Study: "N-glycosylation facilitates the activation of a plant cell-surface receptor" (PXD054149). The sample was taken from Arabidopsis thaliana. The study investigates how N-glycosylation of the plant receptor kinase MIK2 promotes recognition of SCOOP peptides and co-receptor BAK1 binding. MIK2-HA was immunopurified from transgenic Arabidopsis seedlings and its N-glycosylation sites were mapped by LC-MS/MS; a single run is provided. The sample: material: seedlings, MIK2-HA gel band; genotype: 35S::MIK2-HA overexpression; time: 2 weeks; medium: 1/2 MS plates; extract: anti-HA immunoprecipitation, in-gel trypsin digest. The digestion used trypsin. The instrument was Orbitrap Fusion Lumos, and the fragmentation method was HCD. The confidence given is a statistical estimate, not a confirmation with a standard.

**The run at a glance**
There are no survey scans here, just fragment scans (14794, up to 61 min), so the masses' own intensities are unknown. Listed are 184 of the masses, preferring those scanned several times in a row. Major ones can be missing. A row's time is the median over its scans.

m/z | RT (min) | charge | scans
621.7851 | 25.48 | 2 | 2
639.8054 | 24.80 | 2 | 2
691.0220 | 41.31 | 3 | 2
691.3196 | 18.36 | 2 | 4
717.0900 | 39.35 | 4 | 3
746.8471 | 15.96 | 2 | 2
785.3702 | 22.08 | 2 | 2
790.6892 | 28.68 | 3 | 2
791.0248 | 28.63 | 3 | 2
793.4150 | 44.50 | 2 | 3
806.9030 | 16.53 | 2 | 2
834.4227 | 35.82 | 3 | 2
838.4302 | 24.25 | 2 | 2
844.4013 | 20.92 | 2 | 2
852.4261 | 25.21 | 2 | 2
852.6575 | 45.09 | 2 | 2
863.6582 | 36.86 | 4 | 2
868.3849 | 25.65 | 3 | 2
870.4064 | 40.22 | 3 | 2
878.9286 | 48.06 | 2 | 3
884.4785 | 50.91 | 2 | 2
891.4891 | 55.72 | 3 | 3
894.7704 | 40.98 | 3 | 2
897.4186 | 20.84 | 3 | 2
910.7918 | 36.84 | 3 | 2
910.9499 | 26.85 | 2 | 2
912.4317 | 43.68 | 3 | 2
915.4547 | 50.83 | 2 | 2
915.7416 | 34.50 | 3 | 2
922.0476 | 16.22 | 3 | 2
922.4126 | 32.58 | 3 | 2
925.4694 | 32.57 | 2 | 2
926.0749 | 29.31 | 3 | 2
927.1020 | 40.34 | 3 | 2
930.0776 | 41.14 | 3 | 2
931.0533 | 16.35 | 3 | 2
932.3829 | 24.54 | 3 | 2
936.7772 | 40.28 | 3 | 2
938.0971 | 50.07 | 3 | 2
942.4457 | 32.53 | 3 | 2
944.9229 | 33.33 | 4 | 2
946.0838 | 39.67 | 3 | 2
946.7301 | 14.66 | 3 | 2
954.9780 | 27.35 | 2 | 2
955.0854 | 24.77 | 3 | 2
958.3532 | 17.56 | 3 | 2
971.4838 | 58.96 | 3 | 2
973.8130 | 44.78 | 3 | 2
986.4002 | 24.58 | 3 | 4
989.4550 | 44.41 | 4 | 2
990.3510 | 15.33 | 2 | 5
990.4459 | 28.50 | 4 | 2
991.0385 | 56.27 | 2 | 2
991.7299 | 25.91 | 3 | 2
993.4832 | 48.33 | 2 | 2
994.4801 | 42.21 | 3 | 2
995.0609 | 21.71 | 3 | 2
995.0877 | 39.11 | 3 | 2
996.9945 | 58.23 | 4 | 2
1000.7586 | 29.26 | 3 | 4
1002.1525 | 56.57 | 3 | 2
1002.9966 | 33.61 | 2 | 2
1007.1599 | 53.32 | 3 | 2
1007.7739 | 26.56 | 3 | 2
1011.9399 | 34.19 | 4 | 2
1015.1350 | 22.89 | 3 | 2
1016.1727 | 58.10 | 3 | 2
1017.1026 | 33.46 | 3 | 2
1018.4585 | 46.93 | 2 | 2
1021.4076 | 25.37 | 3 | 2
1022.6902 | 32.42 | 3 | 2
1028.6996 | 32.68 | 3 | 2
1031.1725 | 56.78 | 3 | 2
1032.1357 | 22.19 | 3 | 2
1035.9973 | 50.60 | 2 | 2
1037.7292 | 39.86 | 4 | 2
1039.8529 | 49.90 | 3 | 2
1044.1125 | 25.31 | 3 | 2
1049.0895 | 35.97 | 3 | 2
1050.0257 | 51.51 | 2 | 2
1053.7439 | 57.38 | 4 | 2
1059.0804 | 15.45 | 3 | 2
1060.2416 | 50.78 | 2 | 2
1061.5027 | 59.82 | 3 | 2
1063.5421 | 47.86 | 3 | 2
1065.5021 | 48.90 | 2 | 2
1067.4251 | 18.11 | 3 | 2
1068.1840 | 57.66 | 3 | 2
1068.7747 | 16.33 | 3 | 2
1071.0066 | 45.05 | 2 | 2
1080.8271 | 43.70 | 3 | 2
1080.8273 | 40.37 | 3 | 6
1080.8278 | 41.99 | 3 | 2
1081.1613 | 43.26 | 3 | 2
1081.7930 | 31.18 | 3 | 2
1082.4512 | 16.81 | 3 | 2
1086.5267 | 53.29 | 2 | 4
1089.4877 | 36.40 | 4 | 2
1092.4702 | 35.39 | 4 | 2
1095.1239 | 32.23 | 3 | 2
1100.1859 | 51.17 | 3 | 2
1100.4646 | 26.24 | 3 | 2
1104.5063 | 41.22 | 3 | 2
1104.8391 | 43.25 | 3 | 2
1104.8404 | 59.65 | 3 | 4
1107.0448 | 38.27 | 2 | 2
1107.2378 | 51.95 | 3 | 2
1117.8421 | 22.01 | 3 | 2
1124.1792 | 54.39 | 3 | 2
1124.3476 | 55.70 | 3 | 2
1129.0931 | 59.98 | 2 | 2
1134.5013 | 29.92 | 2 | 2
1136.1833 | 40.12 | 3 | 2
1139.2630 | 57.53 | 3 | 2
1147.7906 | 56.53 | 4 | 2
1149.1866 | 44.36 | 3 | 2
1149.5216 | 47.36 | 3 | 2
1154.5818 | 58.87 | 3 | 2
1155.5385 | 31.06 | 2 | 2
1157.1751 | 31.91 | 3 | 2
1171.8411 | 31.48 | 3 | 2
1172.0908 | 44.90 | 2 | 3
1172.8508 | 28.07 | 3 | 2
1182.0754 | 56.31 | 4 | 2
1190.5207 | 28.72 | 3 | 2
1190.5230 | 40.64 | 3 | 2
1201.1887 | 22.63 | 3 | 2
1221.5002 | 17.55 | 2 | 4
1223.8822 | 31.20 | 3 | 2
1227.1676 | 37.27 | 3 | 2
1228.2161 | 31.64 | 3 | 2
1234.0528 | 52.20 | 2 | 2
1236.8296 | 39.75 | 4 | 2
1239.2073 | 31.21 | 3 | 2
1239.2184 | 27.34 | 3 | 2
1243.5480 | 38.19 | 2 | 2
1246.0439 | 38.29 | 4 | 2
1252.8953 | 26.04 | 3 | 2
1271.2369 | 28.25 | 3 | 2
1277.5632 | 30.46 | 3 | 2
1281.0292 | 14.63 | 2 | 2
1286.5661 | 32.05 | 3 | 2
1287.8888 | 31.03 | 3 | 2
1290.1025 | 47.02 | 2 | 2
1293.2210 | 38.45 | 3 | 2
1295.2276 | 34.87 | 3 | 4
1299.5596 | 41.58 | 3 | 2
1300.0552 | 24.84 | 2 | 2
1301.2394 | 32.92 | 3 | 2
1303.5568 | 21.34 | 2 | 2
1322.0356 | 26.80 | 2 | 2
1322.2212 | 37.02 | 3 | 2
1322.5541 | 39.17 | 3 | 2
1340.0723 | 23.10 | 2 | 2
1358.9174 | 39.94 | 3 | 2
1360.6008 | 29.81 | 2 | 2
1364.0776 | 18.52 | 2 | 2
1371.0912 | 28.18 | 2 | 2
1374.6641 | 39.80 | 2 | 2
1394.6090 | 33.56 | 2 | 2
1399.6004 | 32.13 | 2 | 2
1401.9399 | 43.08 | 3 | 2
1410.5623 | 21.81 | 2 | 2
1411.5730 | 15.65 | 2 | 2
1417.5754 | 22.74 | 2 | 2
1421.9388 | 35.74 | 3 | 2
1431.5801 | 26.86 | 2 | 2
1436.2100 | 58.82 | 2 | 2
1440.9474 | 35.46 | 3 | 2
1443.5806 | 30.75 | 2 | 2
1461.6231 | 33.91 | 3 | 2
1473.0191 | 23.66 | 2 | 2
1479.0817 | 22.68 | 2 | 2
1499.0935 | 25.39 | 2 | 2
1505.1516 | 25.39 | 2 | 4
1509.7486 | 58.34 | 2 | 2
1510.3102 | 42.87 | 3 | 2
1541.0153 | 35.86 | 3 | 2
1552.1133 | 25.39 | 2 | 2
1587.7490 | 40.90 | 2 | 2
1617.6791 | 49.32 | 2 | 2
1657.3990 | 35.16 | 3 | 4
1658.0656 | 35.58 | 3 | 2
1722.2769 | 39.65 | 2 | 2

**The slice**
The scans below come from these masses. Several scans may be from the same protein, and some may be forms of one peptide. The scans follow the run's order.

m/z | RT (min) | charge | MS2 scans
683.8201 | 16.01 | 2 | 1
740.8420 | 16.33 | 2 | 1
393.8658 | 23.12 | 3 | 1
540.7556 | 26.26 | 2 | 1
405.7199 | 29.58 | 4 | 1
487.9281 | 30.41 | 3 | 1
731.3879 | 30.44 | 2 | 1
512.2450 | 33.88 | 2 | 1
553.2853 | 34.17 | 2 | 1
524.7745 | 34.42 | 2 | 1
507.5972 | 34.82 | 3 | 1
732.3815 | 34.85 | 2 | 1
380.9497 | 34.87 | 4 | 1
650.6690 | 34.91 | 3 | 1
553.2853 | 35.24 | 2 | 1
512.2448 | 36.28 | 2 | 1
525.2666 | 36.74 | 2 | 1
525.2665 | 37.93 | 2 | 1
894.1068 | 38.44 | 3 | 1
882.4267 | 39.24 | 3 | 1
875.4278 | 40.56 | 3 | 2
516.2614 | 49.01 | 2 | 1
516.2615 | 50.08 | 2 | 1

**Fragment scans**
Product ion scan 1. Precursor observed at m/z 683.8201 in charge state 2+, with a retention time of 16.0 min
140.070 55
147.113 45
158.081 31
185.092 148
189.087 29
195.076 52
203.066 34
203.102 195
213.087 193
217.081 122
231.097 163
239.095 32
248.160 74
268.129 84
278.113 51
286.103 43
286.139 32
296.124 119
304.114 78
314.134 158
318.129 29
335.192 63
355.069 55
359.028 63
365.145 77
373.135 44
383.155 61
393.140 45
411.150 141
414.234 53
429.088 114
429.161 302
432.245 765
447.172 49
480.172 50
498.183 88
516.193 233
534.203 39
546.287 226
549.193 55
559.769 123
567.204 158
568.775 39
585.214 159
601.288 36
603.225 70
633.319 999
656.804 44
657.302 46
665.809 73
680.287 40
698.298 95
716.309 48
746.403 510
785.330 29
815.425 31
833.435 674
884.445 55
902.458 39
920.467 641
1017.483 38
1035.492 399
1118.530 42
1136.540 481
Peak annotations: 147.113 -> y1+ +K | 248.160 -> y2+ +T | 335.192 -> y3+ +S | 432.245 -> y4+ +P | 546.287 -> y5+ +N | 633.319 -> y6+ +S | 746.403 -> y7+ +I | 833.435 -> y8+ +S | 920.467 -> y9+ +S | 1035.492 -> y10+ +D | 1136.540 -> y11+ +T | 568.775 -> y11++ | 231.097 -> b2+ +ET | 447.172 -> b4+ +TD | 534.203 -> b5+ +S | 414.234 -> y4-H2O+ | 815.425 -> y8-H2O+ | 902.458 -> y9-H2O+ | 1017.483 -> y10-H2O+ | 1118.530 -> y11-H2O+ | 559.769 -> y11-H2O++ | 213.087 -> b2-H2O+ | 314.134 -> b3-H2O+ | 429.161 -> b4-H2O+ | 516.193 -> b5-H2O+ | 603.225 -> b6-H2O+ | 716.309 -> b7-H2O+ | 203.102 -> a2+ | 185.092 -> internal-PS | 189.087 -> internal-ST | 203.066 -> internal-DS | 217.081 -> internal-TD | 268.129 -> internal-PST-H2O | 286.103 -> internal-TDS-H2O | 286.139 -> internal-PST | 304.114 -> internal-TDS | 318.129 -> internal-TTD
Interpretation: ETTDSSISNPSTK (prob. 0.99)
Source protein: MDIS1-interacting receptor like kinase 2 (MIK2, Q8VZG8)

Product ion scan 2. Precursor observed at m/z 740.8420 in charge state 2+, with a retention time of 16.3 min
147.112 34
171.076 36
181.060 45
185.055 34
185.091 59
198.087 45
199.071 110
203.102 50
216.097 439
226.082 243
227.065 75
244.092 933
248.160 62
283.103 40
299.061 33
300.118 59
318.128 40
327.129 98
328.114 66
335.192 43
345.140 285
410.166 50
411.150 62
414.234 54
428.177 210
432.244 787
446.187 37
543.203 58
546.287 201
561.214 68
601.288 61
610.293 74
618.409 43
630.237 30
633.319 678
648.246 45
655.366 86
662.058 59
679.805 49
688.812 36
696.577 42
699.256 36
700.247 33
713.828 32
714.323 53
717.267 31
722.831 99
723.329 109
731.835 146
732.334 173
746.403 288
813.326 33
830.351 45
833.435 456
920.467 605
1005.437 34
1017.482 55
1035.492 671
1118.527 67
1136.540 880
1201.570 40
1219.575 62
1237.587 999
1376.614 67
Relative to scan 1, the neutral mass is about 114.04 Da heavier. Recurring here: that scan's y4+, y5+, y6+, y7+, y8+, y9+, y10+ and y11+. Shifted by that mass: scan 1's b2+ to 345.140 (b3+ here), b4+ to 561.214 (b5+ here), b5+ to 648.246 (b6+ here).
Peak annotations: 147.112 -> y1+ +K | 248.160 -> y2+ +T | 335.192 -> y3+ +S | 432.244 -> y4+ +P | 546.287 -> y5+ +N | 633.319 -> y6+ +S | 746.403 -> y7+ +I | 833.435 -> y8+ +S | 920.467 -> y9+ +S | 1035.492 -> y10+ +D | 1136.540 -> y11+ +T | 1237.587 -> y12+ +T | 244.092 -> b2+ +NE | 345.140 -> b3+ +T | 446.187 -> b4+ +T | 561.214 -> b5+ +D | 648.246 -> b6+ +S | 414.234 -> y4-H2O+ | 1017.482 -> y10-H2O+ | 1118.527 -> y11-H2O+ | 1219.575 -> y12-H2O+ | 610.293 -> y12-H2O++ | 226.082 -> b2-H2O+ | 227.065 -> b2-NH3+ | 327.129 -> b3-H2O+ | 328.114 -> b3-NH3+ | 428.177 -> b4-H2O+ | 543.203 -> b5-H2O+ | 630.237 -> b6-H2O+ | 717.267 -> b7-H2O+ | 830.351 -> b8-H2O+ | 216.097 -> a2+ | 731.835 -> precursor-H2O++ | 185.091 -> internal-PS | 203.102 -> internal-TT | 300.118 -> internal-TTD-H2O | 318.128 -> internal-TTD | 732.334 -> precursor-H2O++ isotope
Interpretation: NETTDSSISNPSTK (prob. 0.99)
Source protein: MDIS1-interacting receptor like kinase 2 (MIK2, Q8VZG8)

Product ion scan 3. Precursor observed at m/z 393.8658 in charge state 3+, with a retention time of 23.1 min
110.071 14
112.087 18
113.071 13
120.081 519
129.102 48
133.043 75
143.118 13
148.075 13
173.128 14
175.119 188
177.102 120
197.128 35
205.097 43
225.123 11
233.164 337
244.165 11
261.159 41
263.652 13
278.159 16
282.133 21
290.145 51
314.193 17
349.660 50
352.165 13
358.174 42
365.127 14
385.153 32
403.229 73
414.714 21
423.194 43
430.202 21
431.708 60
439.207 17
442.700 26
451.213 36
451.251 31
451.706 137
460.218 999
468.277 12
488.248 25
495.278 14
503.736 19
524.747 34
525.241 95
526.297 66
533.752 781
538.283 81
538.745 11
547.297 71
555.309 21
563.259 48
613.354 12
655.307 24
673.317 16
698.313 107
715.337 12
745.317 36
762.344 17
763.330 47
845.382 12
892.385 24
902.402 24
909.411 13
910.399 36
Peak annotations: 175.119 -> y1+ +R | 468.277 -> y3+ +HR | 555.309 -> y4+ +S | 278.159 -> y4++ | 715.337 -> y5+ +C[Carbamidomethyl] | 358.174 -> y5++ | 431.708 -> y6++ +F | 460.218 -> y7++ +G | 533.752 -> y8++ +F | 261.159 -> b2+ +LF | 314.193 -> y2-NH3+ | 451.251 -> y3-NH3+ | 538.283 -> y4-NH3+ | 698.313 -> y5-NH3+ | 349.660 -> y5-NH3++ | 845.382 -> y6-NH3+ | 423.194 -> y6-NH3++ | 902.402 -> y7-NH3+ | 451.213 -> y7-H2O++ | 451.706 -> y7-NH3++ | 524.747 -> y8-H2O++ | 525.241 -> y8-NH3++ | 233.164 -> a2+ | 177.102 -> internal-FG-CO | 205.097 -> internal-FG | 352.165 -> internal-FGF | 365.127 -> internal-GFC[Carbamidomethyl] | 110.071 -> Imm-H | 112.087 -> Imm-R-NH3 | 120.081 -> Imm-F | 133.043 -> Imm-C(cam)
Interpretation: LFGFC[Carbamidomethyl]SHRR (prob. 0.99)
Source protein: MDIS1-interacting receptor like kinase 2 (MIK2, Q8VZG8) (or a close relative)

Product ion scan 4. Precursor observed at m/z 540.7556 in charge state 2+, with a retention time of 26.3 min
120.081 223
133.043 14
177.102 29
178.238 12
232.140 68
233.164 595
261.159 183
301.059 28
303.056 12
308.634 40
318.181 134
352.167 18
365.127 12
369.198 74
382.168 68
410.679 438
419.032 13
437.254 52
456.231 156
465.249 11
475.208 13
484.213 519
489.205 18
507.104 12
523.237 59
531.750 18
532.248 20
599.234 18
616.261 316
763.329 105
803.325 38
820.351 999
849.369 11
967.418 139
Peak annotations: no ion series assigned
Interpretation: not identified

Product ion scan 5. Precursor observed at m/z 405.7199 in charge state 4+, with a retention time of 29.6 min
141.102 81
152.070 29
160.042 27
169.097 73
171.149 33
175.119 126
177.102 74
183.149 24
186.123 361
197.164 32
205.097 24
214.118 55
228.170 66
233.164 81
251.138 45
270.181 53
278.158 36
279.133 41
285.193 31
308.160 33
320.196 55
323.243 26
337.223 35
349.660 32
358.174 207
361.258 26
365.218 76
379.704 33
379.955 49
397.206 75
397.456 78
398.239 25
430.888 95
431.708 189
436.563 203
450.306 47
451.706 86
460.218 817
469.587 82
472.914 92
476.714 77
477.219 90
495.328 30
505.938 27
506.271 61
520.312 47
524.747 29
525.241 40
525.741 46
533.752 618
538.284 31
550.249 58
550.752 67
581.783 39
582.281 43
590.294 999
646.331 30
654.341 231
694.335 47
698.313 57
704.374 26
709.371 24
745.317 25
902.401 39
Against scan 3, this peptide measures about 440.27 Da heavier. The peaks in common include that scan's y1+, y4++, y5++, y6++, y7++ and y8++.
Peak annotations: 175.119 -> y1+ +R | 278.158 -> y4++ +SHR | 358.174 -> y5++ +C[Carbamidomethyl] | 431.708 -> y6++ +F | 460.218 -> y7++ +G | 533.752 -> y8++ +F | 590.294 -> y9++ +L | 654.341 -> y10++ +K | 436.563 -> y10+++ | 469.587 -> y11+++ +V | 214.118 -> b2+ +NV | 538.284 -> y4-NH3+ | 698.313 -> y5-NH3+ | 349.660 -> y5-NH3++ | 902.401 -> y7-NH3+ | 451.706 -> y7-NH3++ | 524.747 -> y8-H2O++ | 525.241 -> y8-NH3++ | 581.783 -> y9-NH3++ | 186.123 -> a2+ | 285.193 -> a3+ | 177.102 -> internal-FG-CO | 205.097 -> internal-FG | 228.170 -> internal-VK | 525.741 -> y8-NH3++ isotope | 582.281 -> y9-NH3++ isotope
Interpretation: NVVKLFGFC[Carbamidomethyl]SHRR (prob. 0.99)
Source protein: MDIS1-interacting receptor like kinase 2 (MIK2, Q8VZG8) (or a close relative)

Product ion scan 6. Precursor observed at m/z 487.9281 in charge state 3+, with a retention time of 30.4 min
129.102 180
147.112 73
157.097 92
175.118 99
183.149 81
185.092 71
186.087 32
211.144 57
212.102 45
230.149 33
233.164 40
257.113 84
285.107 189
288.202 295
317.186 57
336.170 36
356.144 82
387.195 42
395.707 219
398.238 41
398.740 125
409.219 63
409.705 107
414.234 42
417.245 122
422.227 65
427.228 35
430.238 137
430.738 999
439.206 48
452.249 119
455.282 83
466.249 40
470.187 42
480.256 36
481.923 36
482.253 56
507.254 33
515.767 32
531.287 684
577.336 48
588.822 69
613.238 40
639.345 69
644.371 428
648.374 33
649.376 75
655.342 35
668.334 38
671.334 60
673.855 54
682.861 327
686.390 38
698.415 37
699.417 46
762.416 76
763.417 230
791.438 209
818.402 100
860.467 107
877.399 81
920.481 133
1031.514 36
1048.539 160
Peak annotations: 175.118 -> y1+ +R | 288.202 -> y2+ +I | 417.245 -> y3+ +E | 531.287 -> y4+ +N | 644.371 -> y5+ +L | 791.438 -> y6+ +F | 920.481 -> y7+ +E | 1048.539 -> y8+ +Q | 588.822 -> y9++ +K | 639.345 -> y10++ +T | 682.861 -> y11++ +S | 185.092 -> b2+ +PS | 414.234 -> b4+ +TK | 671.334 -> b6+ +QE | 336.170 -> b6++ | 818.402 -> b7+ +F | 409.705 -> b7++ | 466.249 -> b8++ +L | 1031.514 -> y8-NH3+ | 515.767 -> y8-H2O++ | 673.855 -> y11-H2O++ | 157.097 -> a2+ | 481.923 -> precursor-H2O+++ | 482.253 -> precursor-NH3+++ | 230.149 -> internal-TK
Interpretation: PSTKQEFLNEIR (prob. 0.99)
Source protein: MDIS1-interacting receptor like kinase 2 (MIK2, Q8VZG8)

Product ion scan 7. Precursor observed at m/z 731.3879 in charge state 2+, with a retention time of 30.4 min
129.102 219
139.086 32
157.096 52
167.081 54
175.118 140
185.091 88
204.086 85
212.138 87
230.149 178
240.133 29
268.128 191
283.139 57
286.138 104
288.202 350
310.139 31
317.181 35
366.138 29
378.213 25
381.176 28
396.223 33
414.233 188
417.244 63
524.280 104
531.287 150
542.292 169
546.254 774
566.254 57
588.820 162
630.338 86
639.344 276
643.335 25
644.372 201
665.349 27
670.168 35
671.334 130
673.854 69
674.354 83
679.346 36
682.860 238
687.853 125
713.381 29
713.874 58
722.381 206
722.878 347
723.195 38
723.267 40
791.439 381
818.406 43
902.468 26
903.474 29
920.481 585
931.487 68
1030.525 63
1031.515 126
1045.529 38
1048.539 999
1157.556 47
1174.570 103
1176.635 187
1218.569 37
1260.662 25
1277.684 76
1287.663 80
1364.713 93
Same neutral mass as scan 6, in a different charge state and at about the same time. Shared peaks include scan 6's y4+, y5+, y6+, y7+, y8+, y9++, y10++ and y11++.
Peak annotations: 175.118 -> y1+ +R | 288.202 -> y2+ +I | 417.244 -> y3+ +E | 531.287 -> y4+ +N | 644.372 -> y5+ +L | 791.439 -> y6+ +F | 396.223 -> y6++ | 920.481 -> y7+ +E | 1048.539 -> y8+ +Q | 1176.635 -> y9+ +K | 588.820 -> y9++ | 1277.684 -> y10+ +T | 639.344 -> y10++ | 1364.713 -> y11+ +S | 682.860 -> y11++ | 185.091 -> b2+ +PS | 286.138 -> b3+ +T | 414.233 -> b4+ +K | 542.292 -> b5+ +Q | 671.334 -> b6+ +E | 818.406 -> b7+ +F | 931.487 -> b8+ +L | 1045.529 -> b9+ +N | 1174.570 -> b10+ +E | 1287.663 -> b11+ +I | 902.468 -> y7-H2O+ | 1030.525 -> y8-H2O+ | 1031.515 -> y8-NH3+ | 1260.662 -> y10-NH3+ | 630.338 -> y10-H2O++ | 673.854 -> y11-H2O++ | 167.081 -> b2-H2O+ | 268.128 -> b3-H2O+ | 524.280 -> b5-H2O+ | 157.096 -> a2+ | 643.335 -> a6+ | 722.381 -> precursor-H2O++ | 722.878 -> precursor-NH3++ | 212.138 -> internal-TK-H2O | 230.149 -> internal-TK | 317.181 -> internal-STK | 674.354 -> y11-H2O++ isotope | 903.474 -> y7-H2O+ isotope
Interpretation: PSTKQEFLNEIR (prob. 0.99)
Source protein: MDIS1-interacting receptor like kinase 2 (MIK2, Q8VZG8)

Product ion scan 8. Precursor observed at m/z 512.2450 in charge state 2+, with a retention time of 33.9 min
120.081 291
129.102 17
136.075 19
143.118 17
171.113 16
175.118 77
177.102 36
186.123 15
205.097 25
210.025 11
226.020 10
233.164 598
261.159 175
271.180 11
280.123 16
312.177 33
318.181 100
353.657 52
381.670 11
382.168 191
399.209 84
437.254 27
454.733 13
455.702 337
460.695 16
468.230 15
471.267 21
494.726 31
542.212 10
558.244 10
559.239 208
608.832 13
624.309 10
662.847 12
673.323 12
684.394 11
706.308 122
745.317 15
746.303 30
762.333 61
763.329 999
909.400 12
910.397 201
Against scan 3, the neutral mass is about 156.10 Da lighter. The peaks in common include that scan's b2+ and y1+. Moved by the same mass, divided by the ion's charge: that scan's y3+ to 312.177 (y2+ here), y4+ to 399.209 (y3+ here), y5+ to 559.239 (y4+ here), y5++ to 280.123 (y4++ here), y6++ to 353.657 (y5++ here).
Peak annotations: 175.118 -> y1+ +R | 312.177 -> y2+ +H | 399.209 -> y3+ +S | 559.239 -> y4+ +C[Carbamidomethyl] | 280.123 -> y4++ | 706.308 -> y5+ +F | 353.657 -> y5++ | 763.329 -> y6+ +G | 382.168 -> y6++ | 910.397 -> y7+ +F | 455.702 -> y7++ | 261.159 -> b2+ +LF | 318.181 -> b3+ +G | 542.212 -> y4-NH3+ | 745.317 -> y6-H2O+ | 746.303 -> y6-NH3+ | 233.164 -> a2+ | 177.102 -> internal-FG-CO | 205.097 -> internal-FG | 120.081 -> Imm-F
Interpretation: LFGFC[Carbamidomethyl]SHR (prob. 0.99)
Source protein: MDIS1-interacting receptor like kinase 2 (MIK2, Q8VZG8) (or a close relative)

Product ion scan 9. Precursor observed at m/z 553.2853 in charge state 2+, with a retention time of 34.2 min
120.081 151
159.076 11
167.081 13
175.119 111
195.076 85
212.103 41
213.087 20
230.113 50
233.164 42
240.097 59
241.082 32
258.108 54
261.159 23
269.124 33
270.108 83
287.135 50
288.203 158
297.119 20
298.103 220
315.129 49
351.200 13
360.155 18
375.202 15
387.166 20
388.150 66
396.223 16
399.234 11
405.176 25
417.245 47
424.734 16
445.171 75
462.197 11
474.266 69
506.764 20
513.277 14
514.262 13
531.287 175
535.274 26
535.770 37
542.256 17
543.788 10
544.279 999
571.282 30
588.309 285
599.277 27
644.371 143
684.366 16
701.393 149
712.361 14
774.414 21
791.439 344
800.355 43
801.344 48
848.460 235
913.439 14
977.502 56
Peak annotations: 175.119 -> y1+ +R | 288.203 -> y2+ +I | 474.266 -> y3+ +E[Carbamidomethyl] | 588.309 -> y4+ +N | 701.393 -> y5+ +L | 351.200 -> y5++ | 848.460 -> y6+ +F | 424.734 -> y6++ | 977.502 -> y7+ +E | 258.108 -> b2+ +QE | 405.176 -> b3+ +F | 571.282 -> y4-NH3+ | 684.366 -> y5-NH3+ | 240.097 -> b2-H2O+ | 241.082 -> b2-NH3+ | 387.166 -> b3-H2O+ | 388.150 -> b3-NH3+ | 800.355 -> b6-H2O+ | 801.344 -> b6-NH3+ | 913.439 -> b7-H2O+ | 230.113 -> a2+ | 544.279 -> precursor-H2O++ | 233.164 -> internal-FL-CO | 261.159 -> internal-FL | 375.202 -> internal-FLN | 120.081 -> Imm-F
Interpretation: QEFLNE[Carbamidomethyl]IR (prob. 0.55) / QE[Carbamidomethyl]FLNEIR (prob. 0.05) / other (prob. 0.40)
Same sequence; the site is what is uncertain.
Source protein: MDIS1-interacting receptor like kinase 2 (MIK2, Q8VZG8), if the peptide is right

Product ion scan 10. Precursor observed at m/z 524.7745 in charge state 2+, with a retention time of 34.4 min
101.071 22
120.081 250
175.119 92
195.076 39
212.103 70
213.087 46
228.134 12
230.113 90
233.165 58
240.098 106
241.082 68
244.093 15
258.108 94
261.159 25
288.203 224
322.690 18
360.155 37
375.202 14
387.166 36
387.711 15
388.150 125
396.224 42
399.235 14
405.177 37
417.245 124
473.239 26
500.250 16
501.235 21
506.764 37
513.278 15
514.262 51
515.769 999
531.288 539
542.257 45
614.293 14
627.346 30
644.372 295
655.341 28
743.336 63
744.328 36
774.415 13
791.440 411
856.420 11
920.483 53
Relative to scan 7, this peptide measures about 413.23 Da lighter. Shared peaks include that scan's y1+, y2+, y3+, y4+, y5+, y6+, y6++ and y7+. Shifted by that mass: scan 7's b6+ to 258.108 (b2+ here), b7+ to 405.177 (b3+ here).
Peak annotations: 175.119 -> y1+ +R | 288.203 -> y2+ +I | 417.245 -> y3+ +E | 531.288 -> y4+ +N | 644.372 -> y5+ +L | 322.690 -> y5++ | 791.440 -> y6+ +F | 396.224 -> y6++ | 920.483 -> y7+ +E | 258.108 -> b2+ +QE | 405.177 -> b3+ +F | 399.235 -> y3-H2O+ | 513.278 -> y4-H2O+ | 514.262 -> y4-NH3+ | 627.346 -> y5-NH3+ | 774.415 -> y6-NH3+ | 387.711 -> y6-NH3++ | 240.098 -> b2-H2O+ | 241.082 -> b2-NH3+ | 387.166 -> b3-H2O+ | 388.150 -> b3-NH3+ | 500.250 -> b4-H2O+ | 501.235 -> b4-NH3+ | 614.293 -> b5-H2O+ | 743.336 -> b6-H2O+ | 856.420 -> b7-H2O+ | 101.071 -> a1+ | 230.113 -> a2+ | 515.769 -> precursor-H2O++ | 228.134 -> internal-LN | 233.165 -> internal-FL-CO | 244.093 -> internal-NE | 261.159 -> internal-FL | 375.202 -> internal-FLN | 120.081 -> Imm-F
Interpretation: QEFLNEIR (prob. 0.99)
Source protein: MDIS1-interacting receptor like kinase 2 (MIK2, Q8VZG8)

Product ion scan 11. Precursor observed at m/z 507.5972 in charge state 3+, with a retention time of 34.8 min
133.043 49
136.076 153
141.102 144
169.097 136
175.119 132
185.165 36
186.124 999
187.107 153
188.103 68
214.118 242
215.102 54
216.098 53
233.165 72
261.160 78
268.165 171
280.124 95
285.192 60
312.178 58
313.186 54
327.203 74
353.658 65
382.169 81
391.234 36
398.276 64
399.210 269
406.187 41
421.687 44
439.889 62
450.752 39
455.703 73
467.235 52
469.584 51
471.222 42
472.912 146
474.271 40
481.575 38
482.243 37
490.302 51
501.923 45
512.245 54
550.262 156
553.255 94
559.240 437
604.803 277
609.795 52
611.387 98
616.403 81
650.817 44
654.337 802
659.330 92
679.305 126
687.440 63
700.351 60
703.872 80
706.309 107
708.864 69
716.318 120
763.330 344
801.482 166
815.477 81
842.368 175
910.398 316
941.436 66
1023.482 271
Against scan 5, the neutral mass is about 99.08 Da lighter. Shared peaks include scan 5's b2+ and y1+. Moved by the same mass, divided by the ion's charge: that scan's y6++ to 382.169, y10++ to 604.803 (y9++ here).
Peak annotations: 175.119 -> y1+ +R | 312.178 -> y2+ +H | 399.210 -> y3+ +S | 559.240 -> y4+ +C[Carbamidomethyl] | 280.124 -> y4++ | 706.309 -> y5+ +F | 353.658 -> y5++ | 763.330 -> y6+ +G | 382.169 -> y6++ | 910.398 -> y7+ +F | 455.703 -> y7++ | 1023.482 -> y8+ +L | 512.245 -> y8++ | 604.803 -> y9++ +K[Carbamidomethyl] | 654.337 -> y10++ +V | 703.872 -> y11++ +V | 469.584 -> y11+++ | 214.118 -> b2+ +NV | 313.186 -> b3+ +V | 611.387 -> b5+ +K[Carbamidomethyl]L | 815.477 -> b7+ +FG | 186.124 -> a2+ | 285.192 -> a3+ | 501.923 -> precursor-NH3+++ | 233.165 -> internal-LF-CO | 261.160 -> internal-LF | 398.276 -> internal-VK[Carbamidomethyl]L | 133.043 -> Imm-C(cam)
Interpretation: NVVK[Carbamidomethyl]LFGFC[Carbamidomethyl]SHR (prob. 0.90)
Source protein: MDIS1-interacting receptor like kinase 2 (MIK2, Q8VZG8) (or a close relative)

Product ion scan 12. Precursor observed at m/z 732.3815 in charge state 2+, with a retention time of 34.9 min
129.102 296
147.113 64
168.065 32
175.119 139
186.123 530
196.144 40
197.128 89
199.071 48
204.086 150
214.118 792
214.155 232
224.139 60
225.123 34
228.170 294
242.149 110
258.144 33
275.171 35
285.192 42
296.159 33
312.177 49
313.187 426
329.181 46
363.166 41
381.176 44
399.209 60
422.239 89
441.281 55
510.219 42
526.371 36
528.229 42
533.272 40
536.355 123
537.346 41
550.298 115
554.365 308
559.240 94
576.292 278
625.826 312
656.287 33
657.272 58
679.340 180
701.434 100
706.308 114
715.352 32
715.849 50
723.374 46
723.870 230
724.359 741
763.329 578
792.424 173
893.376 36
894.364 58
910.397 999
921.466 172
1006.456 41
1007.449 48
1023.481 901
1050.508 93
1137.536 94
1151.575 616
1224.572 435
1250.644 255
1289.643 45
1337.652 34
Against scan 11, the neutral mass is about 57.02 Da lighter. The peaks in common include scan 11's y1+, y2+, y3+, y4+, y5+, y6+, y7+ and y8+. Shifted by that mass, divided by the ion's charge: that scan's b5+ to 554.365, y9++ to 576.292, y10++ to 625.826.
Peak annotations: 175.119 -> y1+ +R | 312.177 -> y2+ +H | 399.209 -> y3+ +S | 559.240 -> y4+ +C[Carbamidomethyl] | 706.308 -> y5+ +F | 763.329 -> y6+ +G | 910.397 -> y7+ +F | 1023.481 -> y8+ +L | 1151.575 -> y9+ +K | 576.292 -> y9++ | 1250.644 -> y10+ +V | 625.826 -> y10++ | 214.118 -> b2+ +NV | 313.187 -> b3+ +V | 441.281 -> b4+ +K | 554.365 -> b5+ +L | 701.434 -> b6+ +F | 1289.643 -> b11+ | 893.376 -> y7-NH3+ | 1006.456 -> y8-NH3+ | 296.159 -> b3-NH3+ | 536.355 -> b5-H2O+ | 186.123 -> a2+ | 285.192 -> a3+ | 526.371 -> a5+ | 723.374 -> precursor-H2O++ | 723.870 -> precursor-NH3++ | 228.170 -> internal-VK
Interpretation: NVVKLFGFC[Carbamidomethyl]SHR (prob. 0.99)
Source protein: MDIS1-interacting receptor like kinase 2 (MIK2, Q8VZG8) (or a close relative)

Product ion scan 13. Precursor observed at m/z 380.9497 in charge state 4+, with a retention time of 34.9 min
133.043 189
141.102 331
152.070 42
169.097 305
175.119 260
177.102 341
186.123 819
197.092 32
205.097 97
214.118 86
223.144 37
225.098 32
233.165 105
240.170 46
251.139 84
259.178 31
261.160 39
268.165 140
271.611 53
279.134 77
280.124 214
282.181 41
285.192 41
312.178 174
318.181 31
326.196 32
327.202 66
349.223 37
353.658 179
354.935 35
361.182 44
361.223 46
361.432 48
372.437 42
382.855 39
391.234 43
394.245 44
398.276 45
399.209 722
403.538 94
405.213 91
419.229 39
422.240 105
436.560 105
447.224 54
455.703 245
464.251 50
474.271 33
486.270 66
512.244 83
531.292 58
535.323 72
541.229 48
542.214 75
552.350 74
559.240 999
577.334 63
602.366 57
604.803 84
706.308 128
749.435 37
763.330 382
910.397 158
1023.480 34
The same neutral mass as scan 11, in a different charge state and at about the same time. The peaks in common include that scan's y5+, y5++, y6+, y7+, y7++, y8+, y8++ and y9++.
Peak annotations: 175.119 -> y1+ +R | 312.178 -> y2+ +H | 399.209 -> y3+ +S | 559.240 -> y4+ +C[Carbamidomethyl] | 280.124 -> y4++ | 706.308 -> y5+ +F | 353.658 -> y5++ | 763.330 -> y6+ +G | 910.397 -> y7+ +F | 455.703 -> y7++ | 1023.480 -> y8+ +L | 512.244 -> y8++ | 604.803 -> y9++ +K[Carbamidomethyl] | 403.538 -> y9+++ | 436.560 -> y10+++ +V | 214.118 -> b2+ +NV | 541.229 -> y4-H2O+ | 542.214 -> y4-NH3+ | 271.611 -> y4-NH3++ | 197.092 -> b2-NH3+ | 186.123 -> a2+ | 285.192 -> a3+ | 177.102 -> internal-FG-CO | 205.097 -> internal-FG | 225.098 -> internal-SH | 233.165 -> internal-LF-CO | 261.160 -> internal-LF | 318.181 -> internal-LFG | 398.276 -> internal-VK[Carbamidomethyl]L | 133.043 -> Imm-C(cam)
Interpretation: NVVK[Carbamidomethyl]LFGFC[Carbamidomethyl]SHR (prob. 0.90)
Source protein: MDIS1-interacting receptor like kinase 2 (MIK2, Q8VZG8) (or a close relative)

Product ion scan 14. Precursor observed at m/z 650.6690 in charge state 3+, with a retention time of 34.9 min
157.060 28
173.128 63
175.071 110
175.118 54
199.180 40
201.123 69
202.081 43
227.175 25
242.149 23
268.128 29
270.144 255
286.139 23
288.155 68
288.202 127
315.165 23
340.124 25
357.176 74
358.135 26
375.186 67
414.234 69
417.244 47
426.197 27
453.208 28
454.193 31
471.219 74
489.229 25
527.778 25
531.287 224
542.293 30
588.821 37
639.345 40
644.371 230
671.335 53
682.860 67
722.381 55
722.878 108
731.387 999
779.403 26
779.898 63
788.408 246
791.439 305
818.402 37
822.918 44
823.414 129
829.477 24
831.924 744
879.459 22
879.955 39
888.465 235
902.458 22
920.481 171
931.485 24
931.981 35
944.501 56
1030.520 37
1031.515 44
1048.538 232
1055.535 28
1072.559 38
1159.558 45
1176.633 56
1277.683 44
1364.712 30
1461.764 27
Against scan 6, the neutral mass is about 488.22 Da heavier. Recurring here: that scan's y4+, y5+, y6+, y7+, y8+, y9++, y10++ and y11++. Shifted by that mass: that scan's b4+ to 902.458 (b9+ here), b6+ to 1159.558 (b11+ here).
Peak annotations: 175.118 -> y1+ +R | 288.202 -> y2+ +I | 417.244 -> y3+ +E | 531.287 -> y4+ +N | 644.371 -> y5+ +L | 791.439 -> y6+ +F | 920.481 -> y7+ +E | 1048.538 -> y8+ +Q | 1176.633 -> y9+ +K | 588.821 -> y9++ | 1277.683 -> y10+ +T | 639.345 -> y10++ | 1364.712 -> y11+ +S | 682.860 -> y11++ | 1461.764 -> y12+ +P | 731.387 -> y12++ | 788.408 -> y13++ +N | 831.924 -> y14++ +S | 888.465 -> y15++ +I | 931.981 -> y16++ +S | 175.071 -> b2+ +SS | 288.155 -> b3+ +I | 375.186 -> b4+ +S | 489.229 -> b5+ +N | 902.458 -> b9+ | 1030.520 -> b10+ +Q | 1159.558 -> b11+ +E | 1031.515 -> y8-NH3+ | 722.381 -> y12-H2O++ | 722.878 -> y12-NH3++ | 779.403 -> y13-H2O++ | 779.898 -> y13-NH3++ | 822.918 -> y14-H2O++ | 823.414 -> y14-NH3++ | 879.459 -> y15-H2O++ | 879.955 -> y15-NH3++ | 157.060 -> b2-H2O+ | 270.144 -> b3-H2O+ | 357.176 -> b4-H2O+ | 471.219 -> b5-H2O+ | 173.128 -> internal-SI-CO | 201.123 -> internal-SI | 202.081 -> internal-SN | 268.128 -> internal-PST-H2O | 286.139 -> internal-PST | 315.165 -> internal-ISN | 414.234 -> internal-PSTK | 542.293 -> internal-PSTKQ | 671.335 -> internal-PSTKQE
Interpretation: SSISNPSTKQEFLNEIR (prob. 0.99)
Source protein: MDIS1-interacting receptor like kinase 2 (MIK2, Q8VZG8)

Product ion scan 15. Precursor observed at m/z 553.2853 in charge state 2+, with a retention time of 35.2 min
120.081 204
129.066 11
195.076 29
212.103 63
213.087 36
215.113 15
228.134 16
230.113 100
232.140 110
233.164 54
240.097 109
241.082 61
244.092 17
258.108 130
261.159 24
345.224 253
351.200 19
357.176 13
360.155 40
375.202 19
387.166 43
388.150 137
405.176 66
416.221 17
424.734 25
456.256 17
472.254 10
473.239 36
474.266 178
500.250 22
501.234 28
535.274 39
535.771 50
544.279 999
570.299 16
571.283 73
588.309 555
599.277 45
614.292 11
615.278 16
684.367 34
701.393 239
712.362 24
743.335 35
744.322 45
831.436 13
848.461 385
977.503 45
Peak annotations: no ion series assigned
Interpretation: no peptide assigned

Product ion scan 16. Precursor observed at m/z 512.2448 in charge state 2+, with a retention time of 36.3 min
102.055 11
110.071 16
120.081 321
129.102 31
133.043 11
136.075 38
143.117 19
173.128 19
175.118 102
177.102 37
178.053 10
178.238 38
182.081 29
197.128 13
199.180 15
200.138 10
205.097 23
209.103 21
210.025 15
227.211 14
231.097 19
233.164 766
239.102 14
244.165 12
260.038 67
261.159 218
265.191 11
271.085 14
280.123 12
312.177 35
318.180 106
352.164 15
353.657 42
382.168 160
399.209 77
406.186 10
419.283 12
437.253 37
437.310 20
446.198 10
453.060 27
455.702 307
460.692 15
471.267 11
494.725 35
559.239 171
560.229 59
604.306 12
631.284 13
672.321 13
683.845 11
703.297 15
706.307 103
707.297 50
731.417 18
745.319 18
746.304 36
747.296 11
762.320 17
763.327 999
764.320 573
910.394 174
The same precursor as scan 8, but 2 min later. Recurring here: that scan's y4+, y4++, y5+, y5++, y6+, y6++, y7+ and y7++.
Peak annotations: 175.118 -> y1+ +R | 312.177 -> y2+ +H | 399.209 -> y3+ +S | 559.239 -> y4+ +C[Carbamidomethyl] | 280.123 -> y4++ | 706.307 -> y5+ +F | 353.657 -> y5++ | 763.327 -> y6+ +G | 382.168 -> y6++ | 910.394 -> y7+ +F | 455.702 -> y7++ | 261.159 -> b2+ +LF | 318.180 -> b3+ +G | 745.319 -> y6-H2O+ | 746.304 -> y6-NH3+ | 233.164 -> a2+ | 177.102 -> internal-FG-CO | 205.097 -> internal-FG | 352.164 -> internal-FGF | 110.071 -> Imm-H | 120.081 -> Imm-F | 133.043 -> Imm-C(cam)
Interpretation: LFGFC[Carbamidomethyl]SHR (prob. 0.99)
Source protein: MDIS1-interacting receptor like kinase 2 (MIK2, Q8VZG8) (or a close relative)

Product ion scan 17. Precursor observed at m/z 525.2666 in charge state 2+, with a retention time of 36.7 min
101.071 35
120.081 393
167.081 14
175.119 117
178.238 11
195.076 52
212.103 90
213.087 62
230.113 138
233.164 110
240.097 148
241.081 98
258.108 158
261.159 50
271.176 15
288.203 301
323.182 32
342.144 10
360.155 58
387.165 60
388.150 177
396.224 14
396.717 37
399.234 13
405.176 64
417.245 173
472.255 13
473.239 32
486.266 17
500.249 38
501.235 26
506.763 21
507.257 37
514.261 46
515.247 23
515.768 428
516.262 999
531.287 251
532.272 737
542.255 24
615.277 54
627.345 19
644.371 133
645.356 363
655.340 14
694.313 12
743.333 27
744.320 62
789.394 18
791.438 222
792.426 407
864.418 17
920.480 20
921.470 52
Compared with scan 10, the neutral mass is about 0.98 Da heavier. The peaks in common include that scan's b2+, b3+, y1+, y2+ and y3+. Moved by the same mass, divided by the ion's charge: scan 10's y4+ to 532.272, y5+ to 645.356, y5++ to 323.182, y6+ to 792.426, y6++ to 396.717.
Peak annotations: 175.119 -> y1+ +R | 288.203 -> y2+ +I | 417.245 -> y3+ +E | 532.272 -> y4+ +N[Deamidated] | 645.356 -> y5+ +L | 323.182 -> y5++ | 792.426 -> y6+ +F | 396.717 -> y6++ | 921.470 -> y7+ +E | 258.108 -> b2+ +QE | 405.176 -> b3+ +F | 271.176 -> y2-NH3+ | 399.234 -> y3-H2O+ | 514.261 -> y4-H2O+ | 515.247 -> y4-NH3+ | 627.345 -> y5-H2O+ | 240.097 -> b2-H2O+ | 241.081 -> b2-NH3+ | 387.165 -> b3-H2O+ | 388.150 -> b3-NH3+ | 500.249 -> b4-H2O+ | 501.235 -> b4-NH3+ | 615.277 -> b5-H2O+ | 744.320 -> b6-H2O+ | 101.071 -> a1+ | 230.113 -> a2+ | 516.262 -> precursor-H2O++ | 233.164 -> internal-FL-CO | 261.159 -> internal-FL | 120.081 -> Imm-F
Interpretation: QEFLN[Deamidated]EIR (prob. 0.99)
Source protein: MDIS1-interacting receptor like kinase 2 (MIK2, Q8VZG8)

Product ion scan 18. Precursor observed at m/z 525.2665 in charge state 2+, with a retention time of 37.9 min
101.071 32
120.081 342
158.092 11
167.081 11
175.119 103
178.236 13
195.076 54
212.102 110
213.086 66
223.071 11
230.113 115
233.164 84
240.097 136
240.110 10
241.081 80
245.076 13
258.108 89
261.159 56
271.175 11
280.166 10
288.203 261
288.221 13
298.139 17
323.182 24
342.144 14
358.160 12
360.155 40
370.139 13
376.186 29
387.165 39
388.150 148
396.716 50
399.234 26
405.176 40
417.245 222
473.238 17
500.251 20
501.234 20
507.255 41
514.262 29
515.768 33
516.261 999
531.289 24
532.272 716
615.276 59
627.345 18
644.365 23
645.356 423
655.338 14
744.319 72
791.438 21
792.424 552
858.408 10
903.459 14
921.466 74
The same precursor as scan 17. Recurring here: scan 17's y2+, y3+, y4+, y5+, y5++, y6+, y6++ and y7+.
Peak annotations: 175.119 -> y1+ +R | 288.203 -> y2+ +I | 417.245 -> y3+ +E | 532.272 -> y4+ +N[Deamidated] | 645.356 -> y5+ +L | 323.182 -> y5++ | 792.424 -> y6+ +F | 396.716 -> y6++ | 921.466 -> y7+ +E | 258.108 -> b2+ +QE | 405.176 -> b3+ +F | 158.092 -> y1-NH3+ | 271.175 -> y2-NH3+ | 399.234 -> y3-H2O+ | 514.262 -> y4-H2O+ | 627.345 -> y5-H2O+ | 903.459 -> y7-H2O+ | 240.097 -> b2-H2O+ | 241.081 -> b2-NH3+ | 387.165 -> b3-H2O+ | 388.150 -> b3-NH3+ | 500.251 -> b4-H2O+ | 501.234 -> b4-NH3+ | 615.276 -> b5-H2O+ | 744.319 -> b6-H2O+ | 101.071 -> a1+ | 230.113 -> a2+ | 516.261 -> precursor-H2O++ | 233.164 -> internal-FL-CO | 245.076 -> internal-N[Deamidated]E | 261.159 -> internal-FL | 358.160 -> internal-LN[Deamidated]E | 376.186 -> internal-FLN[Deamidated] | 120.081 -> Imm-F
Interpretation: QEFLN[Deamidated]EIR (prob. 0.99)
Source protein: MDIS1-interacting receptor like kinase 2 (MIK2, Q8VZG8)

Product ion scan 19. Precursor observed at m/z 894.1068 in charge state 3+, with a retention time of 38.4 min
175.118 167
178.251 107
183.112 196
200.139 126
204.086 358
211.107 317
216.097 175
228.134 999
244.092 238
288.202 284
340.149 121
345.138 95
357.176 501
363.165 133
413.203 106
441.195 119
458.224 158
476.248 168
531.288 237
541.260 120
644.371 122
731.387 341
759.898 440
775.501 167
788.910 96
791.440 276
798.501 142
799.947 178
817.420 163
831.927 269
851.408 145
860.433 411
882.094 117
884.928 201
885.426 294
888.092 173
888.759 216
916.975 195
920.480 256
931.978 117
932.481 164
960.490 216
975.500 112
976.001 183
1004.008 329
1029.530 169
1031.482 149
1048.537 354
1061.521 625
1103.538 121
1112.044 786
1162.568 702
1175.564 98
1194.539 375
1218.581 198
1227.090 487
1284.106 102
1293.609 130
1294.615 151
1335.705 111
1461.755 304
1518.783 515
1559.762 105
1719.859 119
Compared with scan 14, the neutral mass is about 730.31 Da heavier. Shared peaks include that scan's y1+, y2+, y4+, y5+, y6+, y7+ and y8+.
Peak annotations: 175.118 -> y1+ +R | 288.202 -> y2+ +I | 531.288 -> y4+ +NE | 644.371 -> y5+ +L | 791.440 -> y6+ +F | 920.480 -> y7+ +E | 1048.537 -> y8+ +Q | 1518.783 -> y12+ | 759.898 -> y12++ | 1719.859 -> y14+ +SN | 860.433 -> y14++ | 916.975 -> y15++ +I | 960.490 -> y16++ +S | 1004.008 -> y17++ +S | 1061.521 -> y18++ +D | 1112.044 -> y19++ +T | 1162.568 -> y20++ +T | 1227.090 -> y21++ +E | 1284.106 -> y22++ +N | 228.134 -> b2+ +LN | 357.176 -> b3+ +E | 458.224 -> b4+ +T | 1103.538 -> y19-NH3++ | 1218.581 -> y21-NH3++ | 211.107 -> b2-NH3+ | 340.149 -> b3-NH3+ | 441.195 -> b4-NH3+ | 541.260 -> b5-H2O+ | 200.139 -> a2+ | 888.092 -> precursor-H2O+++ | 216.097 -> internal-NE-CO | 244.092 -> internal-NE | 345.138 -> internal-NET
Interpretation: LNETTDSSISNPSTK[Carbamidomethyl]QEFLNEIR (prob. 0.70) / other (prob. 0.30)
Source protein: MDIS1-interacting receptor like kinase 2 (MIK2, Q8VZG8), if the peptide is right

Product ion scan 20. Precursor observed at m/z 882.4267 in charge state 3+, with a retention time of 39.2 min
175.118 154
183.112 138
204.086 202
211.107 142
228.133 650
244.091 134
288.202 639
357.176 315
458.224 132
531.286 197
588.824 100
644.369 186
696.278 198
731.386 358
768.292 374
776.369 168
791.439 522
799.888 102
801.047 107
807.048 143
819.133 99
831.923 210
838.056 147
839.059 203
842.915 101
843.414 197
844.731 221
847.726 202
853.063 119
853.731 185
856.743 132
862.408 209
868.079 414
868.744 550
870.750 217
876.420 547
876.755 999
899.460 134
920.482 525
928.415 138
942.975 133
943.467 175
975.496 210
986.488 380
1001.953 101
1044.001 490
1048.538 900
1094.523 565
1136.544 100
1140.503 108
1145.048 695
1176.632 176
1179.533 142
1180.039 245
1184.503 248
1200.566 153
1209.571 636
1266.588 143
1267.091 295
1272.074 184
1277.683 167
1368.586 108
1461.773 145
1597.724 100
Relative to scan 14, this peptide measures about 695.27 Da heavier. The peaks in common include that scan's y7+, y8+, y9+, y9++, y10+, y12+, y12++ and y14++. Moved by the same mass: that scan's b5+ to 1184.503 (b11+ here), b9+ to 1597.724 (b15+ here).
Peak annotations: 175.118 -> y1+ +R | 288.202 -> y2+ +I | 531.286 -> y4+ +NE | 644.369 -> y5+ +L | 791.439 -> y6+ +F | 920.482 -> y7+ +E | 1048.538 -> y8+ +Q | 1176.632 -> y9+ +K | 588.824 -> y9++ | 1277.683 -> y10+ +T | 1461.773 -> y12+ +PS | 731.386 -> y12++ | 831.923 -> y14++ +SN | 975.496 -> y17++ +SSI | 1044.001 -> y18++ +D[Cation:Na] | 1094.523 -> y19++ +T | 1145.048 -> y20++ +T | 1209.571 -> y21++ +E | 1266.588 -> y22++ +N | 844.731 -> y22+++ | 228.133 -> b2+ +LN | 357.176 -> b3+ +E | 458.224 -> b4+ +T | 696.278 -> b6+ +TD[Cation:Na] | 1184.503 -> b11+ | 1368.586 -> b13+ +PS | 1597.724 -> b15+ +TK | 1179.533 -> b21++ | 1136.544 -> y20-NH3++ | 1200.566 -> y21-H2O++ | 211.107 -> b2-NH3+ | 876.420 -> precursor-H2O+++ | 876.755 -> precursor-NH3+++ | 244.091 -> internal-NE | 1180.039 -> b21++ isotope | 1267.091 -> y22++ isotope
Interpretation: LNETTDSSISNPSTKQEFLNEIR and a sodium ion in place of a proton (+21.982 Da), position not fixed by the fragments (prob. 0.90)
Source protein: MDIS1-interacting receptor like kinase 2 (MIK2, Q8VZG8)

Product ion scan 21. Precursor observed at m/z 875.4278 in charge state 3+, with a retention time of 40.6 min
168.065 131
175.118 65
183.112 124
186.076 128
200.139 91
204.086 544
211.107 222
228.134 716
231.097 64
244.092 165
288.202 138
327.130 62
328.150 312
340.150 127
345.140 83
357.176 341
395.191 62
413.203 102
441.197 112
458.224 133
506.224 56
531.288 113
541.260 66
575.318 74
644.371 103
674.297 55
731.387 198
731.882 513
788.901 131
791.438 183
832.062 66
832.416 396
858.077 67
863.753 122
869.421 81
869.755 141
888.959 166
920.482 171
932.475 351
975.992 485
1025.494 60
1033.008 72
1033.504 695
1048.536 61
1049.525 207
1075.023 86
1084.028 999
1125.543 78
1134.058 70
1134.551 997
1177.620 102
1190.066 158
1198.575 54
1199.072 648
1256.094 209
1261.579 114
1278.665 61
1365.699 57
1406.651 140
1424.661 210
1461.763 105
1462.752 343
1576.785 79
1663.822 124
Relative to scan 20, the neutral mass is about 21.00 Da lighter. Shared peaks include that scan's b3+, b4+, y1+, y2+, y4+, y5+, y6+ and y7+. Shifted by that mass, divided by the ion's charge: scan 20's y18++ to 1033.504, y19++ to 1084.028, y20++ to 1134.551, y21++ to 1199.072, y22++ to 1256.094.
Peak annotations: 175.118 -> y1+ +R | 288.202 -> y2+ +I | 531.288 -> y4+ +NE | 644.371 -> y5+ +L | 791.438 -> y6+ +F | 920.482 -> y7+ +E | 1049.525 -> y8+ +Q[Deamidated] | 1177.620 -> y9+ +K | 1278.665 -> y10+ +T | 1365.699 -> y11+ +S | 1462.752 -> y12+ +P | 731.882 -> y12++ | 1576.785 -> y13+ +N | 788.901 -> y13++ | 1663.822 -> y14+ +S | 832.416 -> y14++ | 888.959 -> y15++ +I | 932.475 -> y16++ +S | 975.992 -> y17++ +S | 1033.504 -> y18++ +D | 1084.028 -> y19++ +T | 1134.551 -> y20++ +T | 1199.072 -> y21++ +E | 1256.094 -> y22++ +N | 228.134 -> b2+ +LN | 357.176 -> b3+ +E | 458.224 -> b4+ +T | 674.297 -> b6+ +TD | 1075.023 -> y19-H2O++ | 1125.543 -> y20-H2O++ | 1190.066 -> y21-H2O++ | 211.107 -> b2-NH3+ | 340.150 -> b3-NH3+ | 441.197 -> b4-NH3+ | 541.260 -> b5-H2O+ | 200.139 -> a2+ | 869.421 -> precursor-H2O+++ | 869.755 -> precursor-NH3+++ | 231.097 -> internal-ET | 244.092 -> internal-NE | 327.130 -> internal-NET-H2O | 345.140 -> internal-NET
Interpretation: LNETTDSSISNPSTKQ[Deamidated]EFLNEIR (prob. 0.99)
Source protein: MDIS1-interacting receptor like kinase 2 (MIK2, Q8VZG8)

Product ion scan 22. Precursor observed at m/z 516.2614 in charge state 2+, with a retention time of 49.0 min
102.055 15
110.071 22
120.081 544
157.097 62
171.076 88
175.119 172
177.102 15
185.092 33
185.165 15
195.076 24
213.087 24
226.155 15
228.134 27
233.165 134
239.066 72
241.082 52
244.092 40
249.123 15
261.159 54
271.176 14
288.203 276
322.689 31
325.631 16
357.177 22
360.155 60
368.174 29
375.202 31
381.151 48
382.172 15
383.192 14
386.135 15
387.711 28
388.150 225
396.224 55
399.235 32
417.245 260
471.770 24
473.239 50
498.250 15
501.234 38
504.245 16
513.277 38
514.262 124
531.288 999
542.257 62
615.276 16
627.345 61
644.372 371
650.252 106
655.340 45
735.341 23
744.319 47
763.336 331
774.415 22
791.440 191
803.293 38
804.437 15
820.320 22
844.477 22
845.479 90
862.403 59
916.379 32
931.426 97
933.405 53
Against scan 10, the neutral mass is about 17.03 Da lighter. Shared peaks include that scan's y1+, y2+, y3+, y4+, y5+, y5++, y6+ and y6++. Moved by the same mass: that scan's b2+ to 241.082, b3+ to 388.150.
Peak annotations: 175.119 -> y1+ +R | 288.203 -> y2+ +I | 417.245 -> y3+ +E | 531.288 -> y4+ +N | 644.372 -> y5+ +L | 322.689 -> y5++ | 791.440 -> y6+ +F | 396.224 -> y6++ | 241.082 -> b2+ +[Gln->pyro-Glu]-QE | 388.150 -> b3+ +F | 501.234 -> b4+ +L | 615.276 -> b5+ +N | 744.319 -> b6+ +E | 271.176 -> y2-NH3+ | 399.235 -> y3-H2O+ | 513.277 -> y4-H2O+ | 514.262 -> y4-NH3+ | 627.345 -> y5-NH3+ | 774.415 -> y6-NH3+ | 387.711 -> y6-NH3++ | 213.087 -> a2+ | 360.155 -> a3+ | 473.239 -> a4+ | 228.134 -> internal-LN | 233.165 -> internal-FL-CO | 244.092 -> internal-NE | 261.159 -> internal-FL | 357.177 -> internal-LNE | 375.202 -> internal-FLN | 504.245 -> internal-EFLN | 102.055 -> Imm-E | 120.081 -> Imm-F
Interpretation: [Gln->pyro-Glu]-QEFLNEIR (prob. 0.99)
Source protein: MDIS1-interacting receptor like kinase 2 (MIK2, Q8VZG8)

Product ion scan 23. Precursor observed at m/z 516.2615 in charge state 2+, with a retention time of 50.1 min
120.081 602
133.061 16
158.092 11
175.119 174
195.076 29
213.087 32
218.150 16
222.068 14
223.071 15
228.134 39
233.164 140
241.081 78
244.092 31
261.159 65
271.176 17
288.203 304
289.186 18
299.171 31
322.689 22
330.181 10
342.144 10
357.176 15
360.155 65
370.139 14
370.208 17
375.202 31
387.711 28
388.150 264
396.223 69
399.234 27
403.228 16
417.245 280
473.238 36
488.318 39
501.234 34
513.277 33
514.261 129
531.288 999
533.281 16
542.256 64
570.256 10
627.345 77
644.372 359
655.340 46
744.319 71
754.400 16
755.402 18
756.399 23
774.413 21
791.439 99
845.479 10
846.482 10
The same precursor as scan 22. Shared peaks include that scan's y1+, y2+, y3+, y4+, y5+, y5++, y6+ and y6++.
Peak annotations: 175.119 -> y1+ +R | 288.203 -> y2+ +I | 417.245 -> y3+ +E | 531.288 -> y4+ +N | 644.372 -> y5+ +L | 322.689 -> y5++ | 791.439 -> y6+ +F | 396.223 -> y6++ | 241.081 -> b2+ +[Gln->pyro-Glu]-QE | 388.150 -> b3+ +F | 501.234 -> b4+ +L | 744.319 -> b6+ +NE | 158.092 -> y1-NH3+ | 271.176 -> y2-NH3+ | 399.234 -> y3-H2O+ | 513.277 -> y4-H2O+ | 514.261 -> y4-NH3+ | 627.345 -> y5-NH3+ | 774.413 -> y6-NH3+ | 387.711 -> y6-NH3++ | 223.071 -> b2-H2O+ | 370.139 -> b3-H2O+ | 213.087 -> a2+ | 360.155 -> a3+ | 473.238 -> a4+ | 228.134 -> internal-LN | 233.164 -> internal-FL-CO | 244.092 -> internal-NE | 261.159 -> internal-FL | 357.176 -> internal-LNE | 375.202 -> internal-FLN | 120.081 -> Imm-F
Interpretation: [Gln->pyro-Glu]-QEFLNEIR (prob. 0.99)
Source protein: MDIS1-interacting receptor like kinase 2 (MIK2, Q8VZG8)

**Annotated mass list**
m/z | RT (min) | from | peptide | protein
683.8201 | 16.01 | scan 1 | ETTDSSISNPSTK | MIK2
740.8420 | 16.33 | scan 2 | NETTDSSISNPSTK | MIK2
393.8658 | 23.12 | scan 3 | LFGFC[Carbamidomethyl]SHRR | MIK2 (or a close relative)
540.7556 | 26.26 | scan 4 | no label | -
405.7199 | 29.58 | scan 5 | NVVKLFGFC[Carbamidomethyl]SHRR | MIK2 (or a close relative)
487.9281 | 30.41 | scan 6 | PSTKQEFLNEIR | MIK2
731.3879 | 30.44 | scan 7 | PSTKQEFLNEIR | MIK2
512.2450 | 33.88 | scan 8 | LFGFC[Carbamidomethyl]SHR | MIK2 (or a close relative)
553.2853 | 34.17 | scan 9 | QEFLNE[Carbamidomethyl]IR (uncertain) | MIK2, if the peptide is right
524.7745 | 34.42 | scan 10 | QEFLNEIR | MIK2
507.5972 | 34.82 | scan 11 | NVVK[Carbamidomethyl]LFGFC[Carbamidomethyl]SHR | MIK2 (or a close relative)
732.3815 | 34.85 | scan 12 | NVVKLFGFC[Carbamidomethyl]SHR | MIK2 (or a close relative)
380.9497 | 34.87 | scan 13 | NVVK[Carbamidomethyl]LFGFC[Carbamidomethyl]SHR | MIK2 (or a close relative)
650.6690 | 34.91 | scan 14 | SSISNPSTKQEFLNEIR | MIK2
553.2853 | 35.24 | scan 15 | no label | -
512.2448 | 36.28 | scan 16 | LFGFC[Carbamidomethyl]SHR | MIK2 (or a close relative)
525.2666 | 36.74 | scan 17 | QEFLN[Deamidated]EIR | MIK2
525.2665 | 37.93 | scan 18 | QEFLN[Deamidated]EIR | MIK2
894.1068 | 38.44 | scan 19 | LNETTDSSISNPSTK[Carbamidomethyl]QEFLNEIR (uncertain) | MIK2, if the peptide is right
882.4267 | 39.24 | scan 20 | LNETTDSSISNPSTKQEFLNEIR + a sodium ion in place of a proton (+21.982 Da) (site open) | MIK2
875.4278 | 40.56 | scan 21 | LNETTDSSISNPSTKQ[Deamidated]EFLNEIR | MIK2
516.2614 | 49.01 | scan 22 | [Gln->pyro-Glu]-QEFLNEIR | MIK2
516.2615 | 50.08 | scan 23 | [Gln->pyro-Glu]-QEFLNEIR | MIK2

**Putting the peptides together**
- Scans 1, 2, 3, 5, 6, 7, 8, 10, 11, 12, 13, 14, 16, 17, 18, 20, 21, 22 and 23: 10 peptides of MDIS1-interacting receptor like kinase 2 (MIK2, Q8VZG8). These scans cover residues 804-826 and 835-847 of its 1045 residues. 4 of the peptides could also come from a close relative. Scans 9 and 19 may belong here too.